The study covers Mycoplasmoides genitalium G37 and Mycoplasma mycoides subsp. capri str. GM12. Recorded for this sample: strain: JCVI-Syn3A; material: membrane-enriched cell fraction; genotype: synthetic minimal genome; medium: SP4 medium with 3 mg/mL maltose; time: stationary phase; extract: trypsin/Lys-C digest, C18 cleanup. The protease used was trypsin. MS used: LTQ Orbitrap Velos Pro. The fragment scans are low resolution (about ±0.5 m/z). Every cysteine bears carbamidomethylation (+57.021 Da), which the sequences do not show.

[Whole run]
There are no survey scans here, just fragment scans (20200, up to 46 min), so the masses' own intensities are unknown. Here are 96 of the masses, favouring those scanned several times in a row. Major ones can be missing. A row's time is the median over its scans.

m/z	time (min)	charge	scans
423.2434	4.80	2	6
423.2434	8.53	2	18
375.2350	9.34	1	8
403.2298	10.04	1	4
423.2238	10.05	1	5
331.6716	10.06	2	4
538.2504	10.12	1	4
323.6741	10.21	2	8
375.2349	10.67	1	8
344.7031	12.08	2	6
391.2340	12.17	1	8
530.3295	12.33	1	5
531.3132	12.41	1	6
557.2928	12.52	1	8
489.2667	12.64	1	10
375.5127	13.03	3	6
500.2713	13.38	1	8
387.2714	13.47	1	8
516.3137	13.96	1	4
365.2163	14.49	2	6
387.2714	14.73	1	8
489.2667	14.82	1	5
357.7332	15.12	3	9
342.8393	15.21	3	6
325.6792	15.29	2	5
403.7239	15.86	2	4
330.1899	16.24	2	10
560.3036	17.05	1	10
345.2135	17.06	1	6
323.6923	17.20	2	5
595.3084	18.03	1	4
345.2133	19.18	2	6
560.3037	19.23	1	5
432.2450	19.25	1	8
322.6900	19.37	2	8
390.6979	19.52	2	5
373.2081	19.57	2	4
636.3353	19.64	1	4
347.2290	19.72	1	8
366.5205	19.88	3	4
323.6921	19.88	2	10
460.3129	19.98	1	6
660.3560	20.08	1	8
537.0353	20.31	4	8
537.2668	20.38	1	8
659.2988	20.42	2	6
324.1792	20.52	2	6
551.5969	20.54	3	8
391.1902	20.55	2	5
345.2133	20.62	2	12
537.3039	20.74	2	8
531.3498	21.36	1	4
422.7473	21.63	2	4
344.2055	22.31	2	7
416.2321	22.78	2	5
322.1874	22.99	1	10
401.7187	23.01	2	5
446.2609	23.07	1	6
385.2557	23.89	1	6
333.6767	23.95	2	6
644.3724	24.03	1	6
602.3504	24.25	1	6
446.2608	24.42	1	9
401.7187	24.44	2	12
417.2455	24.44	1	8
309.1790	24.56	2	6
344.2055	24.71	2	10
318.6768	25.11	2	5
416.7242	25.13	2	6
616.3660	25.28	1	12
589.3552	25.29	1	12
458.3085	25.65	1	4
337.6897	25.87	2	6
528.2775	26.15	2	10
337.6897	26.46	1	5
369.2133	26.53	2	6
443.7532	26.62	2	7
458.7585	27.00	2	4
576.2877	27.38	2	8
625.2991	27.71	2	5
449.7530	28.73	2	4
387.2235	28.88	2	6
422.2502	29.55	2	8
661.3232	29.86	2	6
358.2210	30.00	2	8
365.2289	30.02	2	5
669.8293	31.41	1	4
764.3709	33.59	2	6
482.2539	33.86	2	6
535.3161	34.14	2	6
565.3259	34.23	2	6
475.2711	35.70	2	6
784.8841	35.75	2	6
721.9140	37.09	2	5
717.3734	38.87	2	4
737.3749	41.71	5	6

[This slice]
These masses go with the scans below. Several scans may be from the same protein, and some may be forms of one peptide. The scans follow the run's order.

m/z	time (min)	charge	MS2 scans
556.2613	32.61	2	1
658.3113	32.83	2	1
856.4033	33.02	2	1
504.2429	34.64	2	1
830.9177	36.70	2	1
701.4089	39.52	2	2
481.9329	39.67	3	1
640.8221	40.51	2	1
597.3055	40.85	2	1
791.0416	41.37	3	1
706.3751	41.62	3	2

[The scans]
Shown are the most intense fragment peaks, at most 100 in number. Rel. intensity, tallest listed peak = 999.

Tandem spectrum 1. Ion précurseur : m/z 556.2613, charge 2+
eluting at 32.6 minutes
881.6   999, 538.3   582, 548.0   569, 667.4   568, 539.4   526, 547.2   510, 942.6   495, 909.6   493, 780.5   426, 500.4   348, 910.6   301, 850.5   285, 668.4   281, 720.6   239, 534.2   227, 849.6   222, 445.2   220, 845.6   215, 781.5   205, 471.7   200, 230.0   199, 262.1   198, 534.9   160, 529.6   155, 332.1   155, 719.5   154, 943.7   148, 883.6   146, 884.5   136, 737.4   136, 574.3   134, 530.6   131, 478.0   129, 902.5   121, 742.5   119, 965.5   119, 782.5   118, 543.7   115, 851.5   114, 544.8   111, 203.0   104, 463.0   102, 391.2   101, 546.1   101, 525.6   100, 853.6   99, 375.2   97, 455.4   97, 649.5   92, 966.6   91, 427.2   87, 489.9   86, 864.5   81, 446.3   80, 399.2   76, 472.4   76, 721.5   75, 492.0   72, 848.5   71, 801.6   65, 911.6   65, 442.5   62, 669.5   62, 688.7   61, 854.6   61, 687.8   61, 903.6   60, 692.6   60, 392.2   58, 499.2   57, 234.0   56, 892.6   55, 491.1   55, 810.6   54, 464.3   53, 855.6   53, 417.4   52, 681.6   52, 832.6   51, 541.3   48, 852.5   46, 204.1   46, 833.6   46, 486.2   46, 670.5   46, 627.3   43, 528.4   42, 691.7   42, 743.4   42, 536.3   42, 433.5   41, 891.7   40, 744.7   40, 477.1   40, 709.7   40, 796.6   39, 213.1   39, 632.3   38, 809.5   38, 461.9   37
Rank 1: SDELEYIDK
Posterior probability: 0.99
Source protein: Uncharacterized protein (TS59_0169, A0AAE2EHN2, Mycoplasma mycoides)
Marked peaks:
| m/z | ion |
|---|---|
| 262.1 | y2 |
| 332.1 | b3 |
| 375.2 | y3 |
| 427.2 | b4-H2O |
| 445.2 | b4 |
| 446.3 | b4 M+1 |
| 455.4 | y7++ |
| 538.3 | y4 |
| 547.2 | p-H2O++ |
| 574.3 | b5 |
| 667.4 | y5 |
| 668.4 | y5 M+1 |
| 737.4 | b6 |
| 780.5 | y6 |
| 781.5 | y6 M+1 |
| 850.5 | b7 |
| 851.5 | b7 M+1 |
| 892.6 | y7-NH3 |
| 909.6 | y7 |
| 910.6 | y7 M+1 |
| 965.5 | b8 |
| 966.6 | b8 M+1 |

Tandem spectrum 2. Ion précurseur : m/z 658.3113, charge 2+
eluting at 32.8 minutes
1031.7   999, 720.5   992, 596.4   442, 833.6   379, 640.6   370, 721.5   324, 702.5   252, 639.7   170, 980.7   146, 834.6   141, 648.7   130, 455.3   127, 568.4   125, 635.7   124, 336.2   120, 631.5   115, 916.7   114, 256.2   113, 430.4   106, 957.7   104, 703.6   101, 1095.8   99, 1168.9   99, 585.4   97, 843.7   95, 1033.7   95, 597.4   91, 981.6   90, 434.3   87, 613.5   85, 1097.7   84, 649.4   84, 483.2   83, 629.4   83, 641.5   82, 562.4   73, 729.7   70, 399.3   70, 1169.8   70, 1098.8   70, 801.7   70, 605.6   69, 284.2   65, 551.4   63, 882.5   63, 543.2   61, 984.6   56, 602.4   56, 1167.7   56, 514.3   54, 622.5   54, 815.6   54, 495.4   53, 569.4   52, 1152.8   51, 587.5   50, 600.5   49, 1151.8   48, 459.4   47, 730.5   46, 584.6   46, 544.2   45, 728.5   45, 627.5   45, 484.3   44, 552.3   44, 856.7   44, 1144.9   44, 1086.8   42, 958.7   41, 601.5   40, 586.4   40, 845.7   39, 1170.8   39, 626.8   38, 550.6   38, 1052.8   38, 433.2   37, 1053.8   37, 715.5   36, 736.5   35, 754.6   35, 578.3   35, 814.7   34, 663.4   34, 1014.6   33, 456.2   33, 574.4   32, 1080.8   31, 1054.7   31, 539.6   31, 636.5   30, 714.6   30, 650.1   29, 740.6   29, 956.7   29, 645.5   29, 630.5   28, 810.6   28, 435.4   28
Rank 1: YGDFLGTQGTEK
Posterior probability: 0.99
Source protein: lipoate--protein ligase (lplA, Q6MTY1, Mycoplasma mycoides)
Marked peaks:
| m/z | ion |
|---|---|
| 336.2 | b3 |
| 434.3 | y4 |
| 435.4 | y4 M+1 |
| 455.3 | a4 |
| 483.2 | b4 |
| 562.4 | y5 |
| 568.4 | a5 |
| 578.3 | b5-H2O |
| 596.4 | b5 |
| 597.4 | b5 M+1 |
| 649.4 | p-H2O++ |
| 663.4 | y6 |
| 702.5 | y7-H2O |
| 703.6 | y7-H2O M+1 |
| 720.5 | y7 |
| 721.5 | y7 M+1 |
| 736.5 | b7-H2O |
| 754.6 | b7 |
| 815.6 | y8-H2O |
| 833.6 | y8 |
| 834.6 | y8 M+1 |
| 882.5 | b8 |
| 980.7 | y9 |
| 981.6 | y9 M+1 |
| 1095.8 | y10 |
| 1152.8 | y11 |

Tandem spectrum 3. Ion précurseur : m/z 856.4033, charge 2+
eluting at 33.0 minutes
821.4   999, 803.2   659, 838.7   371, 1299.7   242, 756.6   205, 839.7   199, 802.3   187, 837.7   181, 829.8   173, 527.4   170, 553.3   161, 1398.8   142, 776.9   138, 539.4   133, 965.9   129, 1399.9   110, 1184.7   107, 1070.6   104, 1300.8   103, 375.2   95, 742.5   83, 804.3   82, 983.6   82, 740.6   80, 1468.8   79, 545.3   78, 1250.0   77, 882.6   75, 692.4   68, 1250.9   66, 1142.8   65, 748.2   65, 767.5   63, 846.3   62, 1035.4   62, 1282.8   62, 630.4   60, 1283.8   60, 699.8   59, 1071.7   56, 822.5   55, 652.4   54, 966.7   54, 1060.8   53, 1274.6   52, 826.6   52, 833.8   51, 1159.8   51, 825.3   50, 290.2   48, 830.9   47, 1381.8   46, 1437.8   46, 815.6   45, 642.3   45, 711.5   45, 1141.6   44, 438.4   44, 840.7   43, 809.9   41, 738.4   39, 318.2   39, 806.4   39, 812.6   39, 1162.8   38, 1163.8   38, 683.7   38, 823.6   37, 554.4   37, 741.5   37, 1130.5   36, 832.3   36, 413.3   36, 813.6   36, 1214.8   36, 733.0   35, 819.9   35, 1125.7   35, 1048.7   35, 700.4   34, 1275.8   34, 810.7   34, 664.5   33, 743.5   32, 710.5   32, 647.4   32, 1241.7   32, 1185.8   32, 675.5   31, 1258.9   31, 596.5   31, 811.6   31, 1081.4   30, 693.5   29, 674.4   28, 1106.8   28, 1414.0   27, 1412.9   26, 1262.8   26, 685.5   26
Rank 1: SLIVDNSTDDVDYQK
Posterior probability: 0.99
Source protein: lipoate--protein ligase (lplA, Q6MTY1, Mycoplasma mycoides)
Marked peaks:
| m/z | ion |
|---|---|
| 438.4 | y3 |
| 553.3 | y4 |
| 554.4 | y4 M+1 |
| 652.4 | y5 |
| 711.5 | b7-H2O |
| 756.6 | y13++ |
| 767.5 | y6 |
| 812.6 | b8-H2O |
| 882.6 | y7 |
| 983.6 | y8 |
| 1060.8 | b10 |
| 1070.6 | y9 |
| 1071.7 | y9 M+1 |
| 1159.8 | b11 |
| 1184.7 | y10 |
| 1185.8 | y10 M+1 |
| 1299.7 | y11 |
| 1300.8 | y11 M+1 |
| 1381.8 | y12-NH3 |
| 1398.8 | y12 |
| 1399.9 | y12 M+1 |
| 1437.8 | b13 |

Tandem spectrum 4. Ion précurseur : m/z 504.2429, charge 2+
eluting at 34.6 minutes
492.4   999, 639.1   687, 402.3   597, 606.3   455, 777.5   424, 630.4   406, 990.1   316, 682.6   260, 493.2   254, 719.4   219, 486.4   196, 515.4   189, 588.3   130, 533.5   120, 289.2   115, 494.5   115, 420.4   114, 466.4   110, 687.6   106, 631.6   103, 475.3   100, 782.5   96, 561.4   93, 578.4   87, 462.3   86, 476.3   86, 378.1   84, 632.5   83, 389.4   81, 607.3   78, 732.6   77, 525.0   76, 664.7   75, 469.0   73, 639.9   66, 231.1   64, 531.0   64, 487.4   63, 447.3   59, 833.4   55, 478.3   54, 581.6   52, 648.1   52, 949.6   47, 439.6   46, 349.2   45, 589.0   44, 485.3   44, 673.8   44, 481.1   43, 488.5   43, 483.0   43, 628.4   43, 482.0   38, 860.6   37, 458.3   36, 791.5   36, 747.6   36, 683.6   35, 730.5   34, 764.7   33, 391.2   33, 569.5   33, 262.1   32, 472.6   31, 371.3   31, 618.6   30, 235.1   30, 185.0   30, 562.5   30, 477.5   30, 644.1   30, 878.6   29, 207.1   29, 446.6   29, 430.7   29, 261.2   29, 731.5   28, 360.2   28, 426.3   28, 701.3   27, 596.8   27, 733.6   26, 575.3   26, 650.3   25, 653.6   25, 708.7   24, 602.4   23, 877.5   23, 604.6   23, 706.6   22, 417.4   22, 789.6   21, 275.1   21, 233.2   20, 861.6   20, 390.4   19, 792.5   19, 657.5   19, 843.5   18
Rank 1: DDFDIINR
Posterior probability: 0.99
Source protein: Uncharacterized protein (TS59_0169, A0AAE2EHN2, Mycoplasma mycoides)
Marked peaks:
| m/z | ion |
|---|---|
| 231.1 | b2 |
| 289.2 | y2 |
| 360.2 | b3-H2O |
| 378.1 | b3 |
| 389.4 | y6++ |
| 402.3 | y3 |
| 515.4 | y4 |
| 588.3 | b5-H2O |
| 606.3 | b5 |
| 607.3 | b5 M+1 |
| 630.4 | y5 |
| 631.6 | y5 M+1 |
| 701.3 | b6-H2O |
| 719.4 | b6 |
| 777.5 | y6 |
| 833.4 | b7 |

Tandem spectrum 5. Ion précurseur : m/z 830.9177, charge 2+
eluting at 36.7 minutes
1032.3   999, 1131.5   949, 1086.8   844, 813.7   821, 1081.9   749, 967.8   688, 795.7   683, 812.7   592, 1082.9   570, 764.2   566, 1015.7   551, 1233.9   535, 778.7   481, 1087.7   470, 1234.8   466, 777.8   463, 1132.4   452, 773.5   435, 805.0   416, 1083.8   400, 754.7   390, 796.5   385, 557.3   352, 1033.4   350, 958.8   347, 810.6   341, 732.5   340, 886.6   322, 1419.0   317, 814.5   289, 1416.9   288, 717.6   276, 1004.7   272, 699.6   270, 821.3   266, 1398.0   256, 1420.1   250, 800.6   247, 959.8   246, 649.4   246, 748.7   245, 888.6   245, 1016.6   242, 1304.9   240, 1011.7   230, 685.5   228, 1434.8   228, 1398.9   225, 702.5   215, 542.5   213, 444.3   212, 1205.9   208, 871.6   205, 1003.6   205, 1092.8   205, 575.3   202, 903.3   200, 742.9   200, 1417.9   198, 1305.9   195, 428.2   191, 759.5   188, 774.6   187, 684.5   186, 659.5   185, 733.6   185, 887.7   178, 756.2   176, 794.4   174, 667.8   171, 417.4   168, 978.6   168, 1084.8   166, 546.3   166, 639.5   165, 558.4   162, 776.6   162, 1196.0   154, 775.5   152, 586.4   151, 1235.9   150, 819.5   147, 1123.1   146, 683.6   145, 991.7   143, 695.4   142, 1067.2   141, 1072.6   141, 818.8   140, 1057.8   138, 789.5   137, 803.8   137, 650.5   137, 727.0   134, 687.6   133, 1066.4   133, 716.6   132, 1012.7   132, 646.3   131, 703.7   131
Rank 1: NQNAFAEINLEAAQK
Posterior probability: 0.90
Source protein: lipoate--protein ligase (lplA, Q6MTY1, Mycoplasma mycoides)
Marked peaks:
| m/z | ion |
|---|---|
| 417.4 | y4 |
| 428.2 | b4 |
| 546.3 | y5 |
| 557.3 | b5-H2O |
| 575.3 | b5 |
| 646.3 | b6 |
| 659.5 | y6 |
| 773.5 | y7 |
| 774.6 | y7 M+1 |
| 871.6 | b8-NH3 |
| 886.6 | y8 |
| 887.7 | y8 M+1 |
| 888.6 | b8 |
| 1015.7 | y9 |
| 1016.6 | y9 M+1 |
| 1086.8 | y10 |
| 1087.7 | y10 M+1 |
| 1233.9 | y11 |
| 1234.8 | y11 M+1 |
| 1304.9 | y12 |
| 1305.9 | y12 M+1 |
| 1419.0 | y13 |
| 1420.1 | y13 M+1 |

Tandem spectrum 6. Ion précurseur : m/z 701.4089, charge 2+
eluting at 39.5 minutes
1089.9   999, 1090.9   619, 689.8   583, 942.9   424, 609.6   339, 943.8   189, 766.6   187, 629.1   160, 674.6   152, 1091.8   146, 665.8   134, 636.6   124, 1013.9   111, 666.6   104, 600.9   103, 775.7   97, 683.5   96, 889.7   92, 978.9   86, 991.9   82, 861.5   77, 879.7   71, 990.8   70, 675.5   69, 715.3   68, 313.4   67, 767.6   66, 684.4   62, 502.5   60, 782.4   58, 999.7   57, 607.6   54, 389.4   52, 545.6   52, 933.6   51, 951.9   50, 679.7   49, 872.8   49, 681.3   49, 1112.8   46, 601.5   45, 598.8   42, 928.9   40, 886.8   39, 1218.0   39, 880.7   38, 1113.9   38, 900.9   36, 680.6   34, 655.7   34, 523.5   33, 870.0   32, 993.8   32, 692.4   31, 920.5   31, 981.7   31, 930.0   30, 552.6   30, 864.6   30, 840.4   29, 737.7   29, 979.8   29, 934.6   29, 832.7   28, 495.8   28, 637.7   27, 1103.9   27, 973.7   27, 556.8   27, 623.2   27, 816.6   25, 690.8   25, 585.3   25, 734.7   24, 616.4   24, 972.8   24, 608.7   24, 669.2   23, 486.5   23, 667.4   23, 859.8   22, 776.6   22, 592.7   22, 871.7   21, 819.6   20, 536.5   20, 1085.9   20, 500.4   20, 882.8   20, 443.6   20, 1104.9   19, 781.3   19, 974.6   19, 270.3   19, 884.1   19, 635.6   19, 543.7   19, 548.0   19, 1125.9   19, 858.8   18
Rank 1: ALQPIITYLNQK
Posterior probability: 0.95
Source protein: lipoate--protein ligase (lplA, Q6MTY1, Mycoplasma mycoides)
Marked peaks:
| m/z | ion |
|---|---|
| 313.4 | b3 |
| 389.4 | y3 |
| 502.5 | y4 |
| 523.5 | b5 |
| 609.6 | y10++ |
| 636.6 | b6 |
| 637.7 | b6 M+1 |
| 737.7 | b7 |
| 766.6 | y6 |
| 767.6 | y6 M+1 |
| 872.8 | a8 |
| 879.7 | y7 |
| 880.7 | y7 M+1 |
| 1013.9 | b9 |
| 1089.9 | y9 |
| 1090.9 | y9 M+1 |

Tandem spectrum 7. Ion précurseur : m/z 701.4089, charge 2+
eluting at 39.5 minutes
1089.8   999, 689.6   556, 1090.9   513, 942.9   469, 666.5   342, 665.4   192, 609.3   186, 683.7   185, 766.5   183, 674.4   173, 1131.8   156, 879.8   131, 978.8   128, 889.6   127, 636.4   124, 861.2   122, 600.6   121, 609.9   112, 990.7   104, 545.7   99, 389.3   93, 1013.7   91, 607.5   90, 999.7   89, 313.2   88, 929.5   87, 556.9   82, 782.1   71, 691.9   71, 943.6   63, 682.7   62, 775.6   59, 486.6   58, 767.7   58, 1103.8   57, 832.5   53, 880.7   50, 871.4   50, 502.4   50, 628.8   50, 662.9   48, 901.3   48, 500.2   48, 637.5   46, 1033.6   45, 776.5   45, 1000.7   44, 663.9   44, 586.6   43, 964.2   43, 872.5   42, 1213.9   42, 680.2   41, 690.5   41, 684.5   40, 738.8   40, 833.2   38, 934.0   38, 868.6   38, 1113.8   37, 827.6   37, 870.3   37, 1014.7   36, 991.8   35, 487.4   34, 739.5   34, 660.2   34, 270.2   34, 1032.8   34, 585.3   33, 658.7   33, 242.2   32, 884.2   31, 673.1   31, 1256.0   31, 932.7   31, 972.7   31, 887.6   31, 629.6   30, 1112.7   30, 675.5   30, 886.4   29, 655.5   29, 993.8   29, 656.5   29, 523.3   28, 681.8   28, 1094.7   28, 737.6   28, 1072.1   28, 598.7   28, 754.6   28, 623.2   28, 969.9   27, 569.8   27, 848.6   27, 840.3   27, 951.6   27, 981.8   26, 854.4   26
The same precursor as scan 6 and at about the same time. Shared peaks include that scan's b7, b9, y3, y4, y6, y7, y9 and y10++.
Rank 1: ALQPIITYLNQK
Posterior probability: 0.99
Source protein: lipoate--protein ligase (lplA, Q6MTY1, Mycoplasma mycoides)
Marked peaks:
| m/z | ion |
|---|---|
| 313.2 | b3 |
| 389.3 | y3 |
| 502.4 | y4 |
| 523.3 | b5 |
| 545.7 | y9++ |
| 600.6 | y10-H2O++ |
| 609.3 | y10++ |
| 636.4 | b6 |
| 637.5 | b6 M+1 |
| 665.4 | y5 |
| 737.6 | b7 |
| 766.5 | y6 |
| 767.7 | y6 M+1 |
| 879.8 | y7 |
| 880.7 | y7 M+1 |
| 1013.7 | b9 |
| 1014.7 | b9 M+1 |
| 1089.8 | y9 |
| 1090.9 | y9 M+1 |

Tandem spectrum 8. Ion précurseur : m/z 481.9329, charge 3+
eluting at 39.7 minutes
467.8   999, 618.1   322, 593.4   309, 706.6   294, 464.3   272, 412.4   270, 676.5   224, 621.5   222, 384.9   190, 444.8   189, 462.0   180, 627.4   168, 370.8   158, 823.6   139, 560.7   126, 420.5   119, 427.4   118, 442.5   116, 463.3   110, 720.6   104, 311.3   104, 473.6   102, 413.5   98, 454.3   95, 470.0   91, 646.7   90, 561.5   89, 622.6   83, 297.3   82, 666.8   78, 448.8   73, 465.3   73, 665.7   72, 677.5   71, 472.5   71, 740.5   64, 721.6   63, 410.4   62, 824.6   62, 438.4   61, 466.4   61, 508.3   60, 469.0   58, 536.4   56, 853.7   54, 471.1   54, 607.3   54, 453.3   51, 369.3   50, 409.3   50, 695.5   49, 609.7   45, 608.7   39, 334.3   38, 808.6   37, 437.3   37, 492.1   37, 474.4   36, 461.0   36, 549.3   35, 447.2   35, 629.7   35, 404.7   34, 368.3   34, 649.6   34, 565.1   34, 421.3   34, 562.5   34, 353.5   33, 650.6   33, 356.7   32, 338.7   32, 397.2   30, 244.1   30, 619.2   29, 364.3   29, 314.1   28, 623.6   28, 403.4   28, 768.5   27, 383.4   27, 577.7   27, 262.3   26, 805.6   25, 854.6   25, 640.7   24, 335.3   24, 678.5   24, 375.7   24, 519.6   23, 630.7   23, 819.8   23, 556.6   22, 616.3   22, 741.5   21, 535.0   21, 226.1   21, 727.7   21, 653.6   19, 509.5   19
Rank 1: VHGTLLFDVDLSK
Posterior probability: 0.98
Source protein: lipoate--protein ligase (lplA, Q6MTY1, Mycoplasma mycoides)
Marked peaks:
| m/z | ion |
|---|---|
| 311.3 | b6++ |
| 384.9 | b7++ |
| 412.4 | y7++ |
| 442.5 | b8++ |
| 508.3 | b5 |
| 621.5 | b6 |
| 622.6 | b6 M+1 |
| 676.5 | y6 |
| 677.5 | y6 M+1 |
| 768.5 | b7 |
| 823.6 | y7 |
| 824.6 | y7 M+1 |

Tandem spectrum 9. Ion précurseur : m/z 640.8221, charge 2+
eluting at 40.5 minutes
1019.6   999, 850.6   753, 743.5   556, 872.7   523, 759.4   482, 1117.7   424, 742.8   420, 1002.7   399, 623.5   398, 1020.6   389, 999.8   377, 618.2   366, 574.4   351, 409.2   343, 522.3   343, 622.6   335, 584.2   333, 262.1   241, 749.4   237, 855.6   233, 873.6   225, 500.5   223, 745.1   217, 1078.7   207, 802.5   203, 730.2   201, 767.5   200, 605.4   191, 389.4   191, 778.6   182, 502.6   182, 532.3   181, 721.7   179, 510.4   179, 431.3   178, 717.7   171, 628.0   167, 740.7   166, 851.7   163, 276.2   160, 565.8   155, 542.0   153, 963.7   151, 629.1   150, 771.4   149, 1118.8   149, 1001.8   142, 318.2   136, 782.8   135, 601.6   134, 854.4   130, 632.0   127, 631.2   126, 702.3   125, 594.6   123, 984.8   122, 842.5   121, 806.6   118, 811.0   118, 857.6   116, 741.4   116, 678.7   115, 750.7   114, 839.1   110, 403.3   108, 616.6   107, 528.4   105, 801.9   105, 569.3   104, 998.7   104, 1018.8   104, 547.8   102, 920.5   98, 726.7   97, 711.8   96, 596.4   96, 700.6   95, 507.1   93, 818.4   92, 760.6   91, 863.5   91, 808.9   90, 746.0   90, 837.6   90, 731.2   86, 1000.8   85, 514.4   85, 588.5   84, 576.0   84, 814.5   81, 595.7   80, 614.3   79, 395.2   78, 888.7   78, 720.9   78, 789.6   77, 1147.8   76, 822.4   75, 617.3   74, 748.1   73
Rank 1: SDDITNLLFKD
Posterior probability: 0.99
Source protein: lipoate--protein ligase (lplA, Q6MTY1, Mycoplasma mycoides)
Marked peaks:
| m/z | ion |
|---|---|
| 262.1 | y2 |
| 318.2 | b3 |
| 403.3 | a4 |
| 409.2 | y3 |
| 431.3 | b4 |
| 522.3 | y4 |
| 532.3 | b5 |
| 574.4 | b10++ |
| 617.3 | y5-H2O |
| 632.0 | p-H2O++ |
| 749.4 | y6 |
| 759.4 | b7 |
| 760.6 | b7 M+1 |
| 850.6 | y7 |
| 851.7 | y7 M+1 |
| 855.6 | b8-NH3 |
| 872.7 | b8 |
| 873.6 | b8 M+1 |
| 963.7 | y8 |
| 1019.6 | b9 |
| 1020.6 | b9 M+1 |
| 1078.7 | y9 |
| 1147.8 | b10 |

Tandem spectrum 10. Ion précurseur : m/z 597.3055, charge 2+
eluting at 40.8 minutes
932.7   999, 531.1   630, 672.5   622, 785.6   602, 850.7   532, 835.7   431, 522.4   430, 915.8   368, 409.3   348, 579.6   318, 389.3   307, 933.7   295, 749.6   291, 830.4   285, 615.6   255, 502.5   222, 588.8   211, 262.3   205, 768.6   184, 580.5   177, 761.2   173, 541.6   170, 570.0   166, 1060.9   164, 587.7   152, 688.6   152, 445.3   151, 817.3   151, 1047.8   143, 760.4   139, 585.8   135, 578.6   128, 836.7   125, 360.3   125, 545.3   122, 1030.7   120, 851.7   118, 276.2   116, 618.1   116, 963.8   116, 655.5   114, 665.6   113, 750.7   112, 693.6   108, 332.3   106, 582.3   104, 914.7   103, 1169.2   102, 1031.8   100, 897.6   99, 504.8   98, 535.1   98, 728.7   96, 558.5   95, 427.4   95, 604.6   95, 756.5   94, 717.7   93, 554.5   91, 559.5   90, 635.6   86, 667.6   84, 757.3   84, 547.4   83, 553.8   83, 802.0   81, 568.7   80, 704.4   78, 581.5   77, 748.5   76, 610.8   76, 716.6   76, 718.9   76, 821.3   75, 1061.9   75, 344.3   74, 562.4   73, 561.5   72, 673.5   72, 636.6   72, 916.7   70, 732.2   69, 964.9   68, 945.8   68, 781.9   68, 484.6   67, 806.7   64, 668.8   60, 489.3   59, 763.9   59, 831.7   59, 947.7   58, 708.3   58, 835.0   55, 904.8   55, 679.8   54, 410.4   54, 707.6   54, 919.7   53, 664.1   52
Relative to scan 9, this peptide measures about 87.03 Da lighter. Recurring here: that scan's y2, y3, y4, y6, y7 and y8. Shifted by that mass: scan 9's b4 to 344.3 (b3 here), b5 to 445.3 (b4 here), b7 to 672.5 (b6 here), b8 to 785.6 (b7 here), b9 to 932.7 (b8 here).
Rank 1: DDITNLLFKD
Posterior probability: 0.99
Source protein: lipoate--protein ligase (lplA, Q6MTY1, Mycoplasma mycoides)
Marked peaks:
| m/z | ion |
|---|---|
| 262.3 | y2 |
| 344.3 | b3 |
| 409.3 | y3 |
| 410.4 | y3 M+1 |
| 427.4 | b4-H2O |
| 445.3 | b4 |
| 522.4 | y4 |
| 531.1 | b9++ or y9-H2O++ |
| 588.8 | p-H2O++ |
| 635.6 | y5 |
| 655.5 | b6-NH3 |
| 672.5 | b6 |
| 673.5 | b6 M+1 |
| 749.6 | y6 |
| 750.7 | y6 M+1 |
| 768.6 | b7-NH3 |
| 785.6 | b7 |
| 850.7 | y7 |
| 851.7 | y7 M+1 |
| 932.7 | b8 |
| 933.7 | b8 M+1 |
| 945.8 | y8-H2O |
| 963.8 | y8 |
| 964.9 | y8 M+1 |
| 1060.9 | b9 |
| 1061.9 | b9 M+1 |

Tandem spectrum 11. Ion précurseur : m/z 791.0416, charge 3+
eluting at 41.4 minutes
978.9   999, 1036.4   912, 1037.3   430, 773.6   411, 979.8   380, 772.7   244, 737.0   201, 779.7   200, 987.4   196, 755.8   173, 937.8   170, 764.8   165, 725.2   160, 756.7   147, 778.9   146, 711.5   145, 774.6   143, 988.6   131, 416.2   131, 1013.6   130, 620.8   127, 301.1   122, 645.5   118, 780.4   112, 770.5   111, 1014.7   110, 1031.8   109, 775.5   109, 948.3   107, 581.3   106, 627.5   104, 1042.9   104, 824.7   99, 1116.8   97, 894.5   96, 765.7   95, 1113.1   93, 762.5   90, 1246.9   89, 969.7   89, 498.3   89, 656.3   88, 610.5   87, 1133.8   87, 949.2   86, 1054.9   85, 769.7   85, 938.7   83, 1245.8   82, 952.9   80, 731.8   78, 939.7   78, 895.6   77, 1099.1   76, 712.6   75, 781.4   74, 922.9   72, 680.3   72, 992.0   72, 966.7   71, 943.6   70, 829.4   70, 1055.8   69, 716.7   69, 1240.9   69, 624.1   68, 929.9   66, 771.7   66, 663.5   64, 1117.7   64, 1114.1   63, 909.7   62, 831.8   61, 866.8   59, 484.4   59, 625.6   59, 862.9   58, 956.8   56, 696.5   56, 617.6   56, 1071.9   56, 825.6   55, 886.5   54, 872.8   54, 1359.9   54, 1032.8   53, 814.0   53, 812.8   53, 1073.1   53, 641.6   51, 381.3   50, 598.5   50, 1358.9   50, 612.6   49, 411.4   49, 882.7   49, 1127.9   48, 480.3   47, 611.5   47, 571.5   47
Rank 1: YHDPAMNLAIEEYLTYHYK
Posterior probability: 0.99
Source protein: lipoate--protein ligase (lplA, Q6MTY1, Mycoplasma mycoides)
Marked peaks:
| m/z | ion |
|---|---|
| 301.1 | b2 |
| 416.2 | b3 |
| 498.3 | b9-H2O++ |
| 610.5 | y4 |
| 711.5 | y5 |
| 712.6 | y5 M+1 |
| 824.7 | y6 |
| 825.6 | y6 M+1 |
| 829.4 | b7 |
| 894.5 | y14++ |
| 978.9 | y16++ |
| 987.4 | y7 |
| 988.6 | y7 M+1 |
| 1013.6 | b9 |
| 1031.8 | b17++ |
| 1036.4 | y17++ |
| 1113.1 | b18++ |
| 1116.8 | y8 |
| 1117.7 | y8 M+1 |
| 1245.8 | y9 |

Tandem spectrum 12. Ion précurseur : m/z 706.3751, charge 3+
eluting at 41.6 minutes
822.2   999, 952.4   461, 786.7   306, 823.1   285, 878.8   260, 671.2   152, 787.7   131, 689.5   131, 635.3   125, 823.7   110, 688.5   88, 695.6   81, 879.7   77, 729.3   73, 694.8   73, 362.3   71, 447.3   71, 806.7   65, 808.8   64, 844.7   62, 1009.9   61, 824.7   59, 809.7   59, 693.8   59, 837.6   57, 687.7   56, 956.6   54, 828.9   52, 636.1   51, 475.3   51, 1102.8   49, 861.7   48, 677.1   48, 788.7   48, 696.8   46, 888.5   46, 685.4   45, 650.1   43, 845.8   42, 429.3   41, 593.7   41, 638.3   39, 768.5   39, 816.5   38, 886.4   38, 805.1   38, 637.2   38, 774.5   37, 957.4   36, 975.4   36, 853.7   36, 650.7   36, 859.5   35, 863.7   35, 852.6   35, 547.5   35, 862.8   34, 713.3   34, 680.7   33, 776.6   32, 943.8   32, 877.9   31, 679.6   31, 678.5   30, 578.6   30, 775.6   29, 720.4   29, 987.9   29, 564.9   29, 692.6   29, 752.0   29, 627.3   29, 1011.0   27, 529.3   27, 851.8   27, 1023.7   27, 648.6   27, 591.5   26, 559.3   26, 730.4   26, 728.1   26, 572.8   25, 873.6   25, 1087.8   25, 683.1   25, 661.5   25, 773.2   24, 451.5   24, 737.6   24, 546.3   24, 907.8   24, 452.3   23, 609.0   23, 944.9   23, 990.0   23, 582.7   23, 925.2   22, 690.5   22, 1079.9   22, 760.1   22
Rank 1: VDFIADDGQIVDIVIDNKK
Posterior probability: 0.99
Source protein: Uncharacterized protein (TS59_0169, A0AAE2EHN2, Mycoplasma mycoides)
Marked peaks:
| m/z | ion |
|---|---|
| 362.3 | b3 |
| 475.3 | b4 |
| 546.3 | b5 |
| 635.3 | y17+++ |
| 671.2 | y12++ |
| 786.7 | y14++ |
| 822.2 | y15++ |
| 878.8 | y16++ |
| 952.4 | y17++ |

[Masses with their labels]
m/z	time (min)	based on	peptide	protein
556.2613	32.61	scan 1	SDELEYIDK	Uncharacterized protein (A0AAE2EHN2)
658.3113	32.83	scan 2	YGDFLGTQGTEK	lplA
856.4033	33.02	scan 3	SLIVDNSTDDVDYQK	lplA
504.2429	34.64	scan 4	DDFDIINR	Uncharacterized protein (A0AAE2EHN2)
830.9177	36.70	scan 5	NQNAFAEINLEAAQK	lplA
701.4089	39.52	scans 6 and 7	ALQPIITYLNQK	lplA
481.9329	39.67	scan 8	VHGTLLFDVDLSK	lplA
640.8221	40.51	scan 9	SDDITNLLFKD	lplA
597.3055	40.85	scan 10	DDITNLLFKD	lplA
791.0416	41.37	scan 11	YHDPAMNLAIEEYLTYHYK	lplA
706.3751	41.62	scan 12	VDFIADDGQIVDIVIDNKK	Uncharacterized protein (A0AAE2EHN2)

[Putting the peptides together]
- Scans 1, 4 and 12: 3 peptides of Uncharacterized protein (TS59_0169, A0AAE2EHN2, Mycoplasma mycoides). These scans cover residues 20-38, 61-68 and 371-379 of its 632 residues.
- Scans 2, 3, 5, 6, 7, 8, 9, 10 and 11: 8 peptides of lipoate--protein ligase (lplA, Q6MTY1, Mycoplasma mycoides). These scans cover residues 9-27, 47-61, 86-112, 145-157, 279-290 and 324-334 of its 334 residues.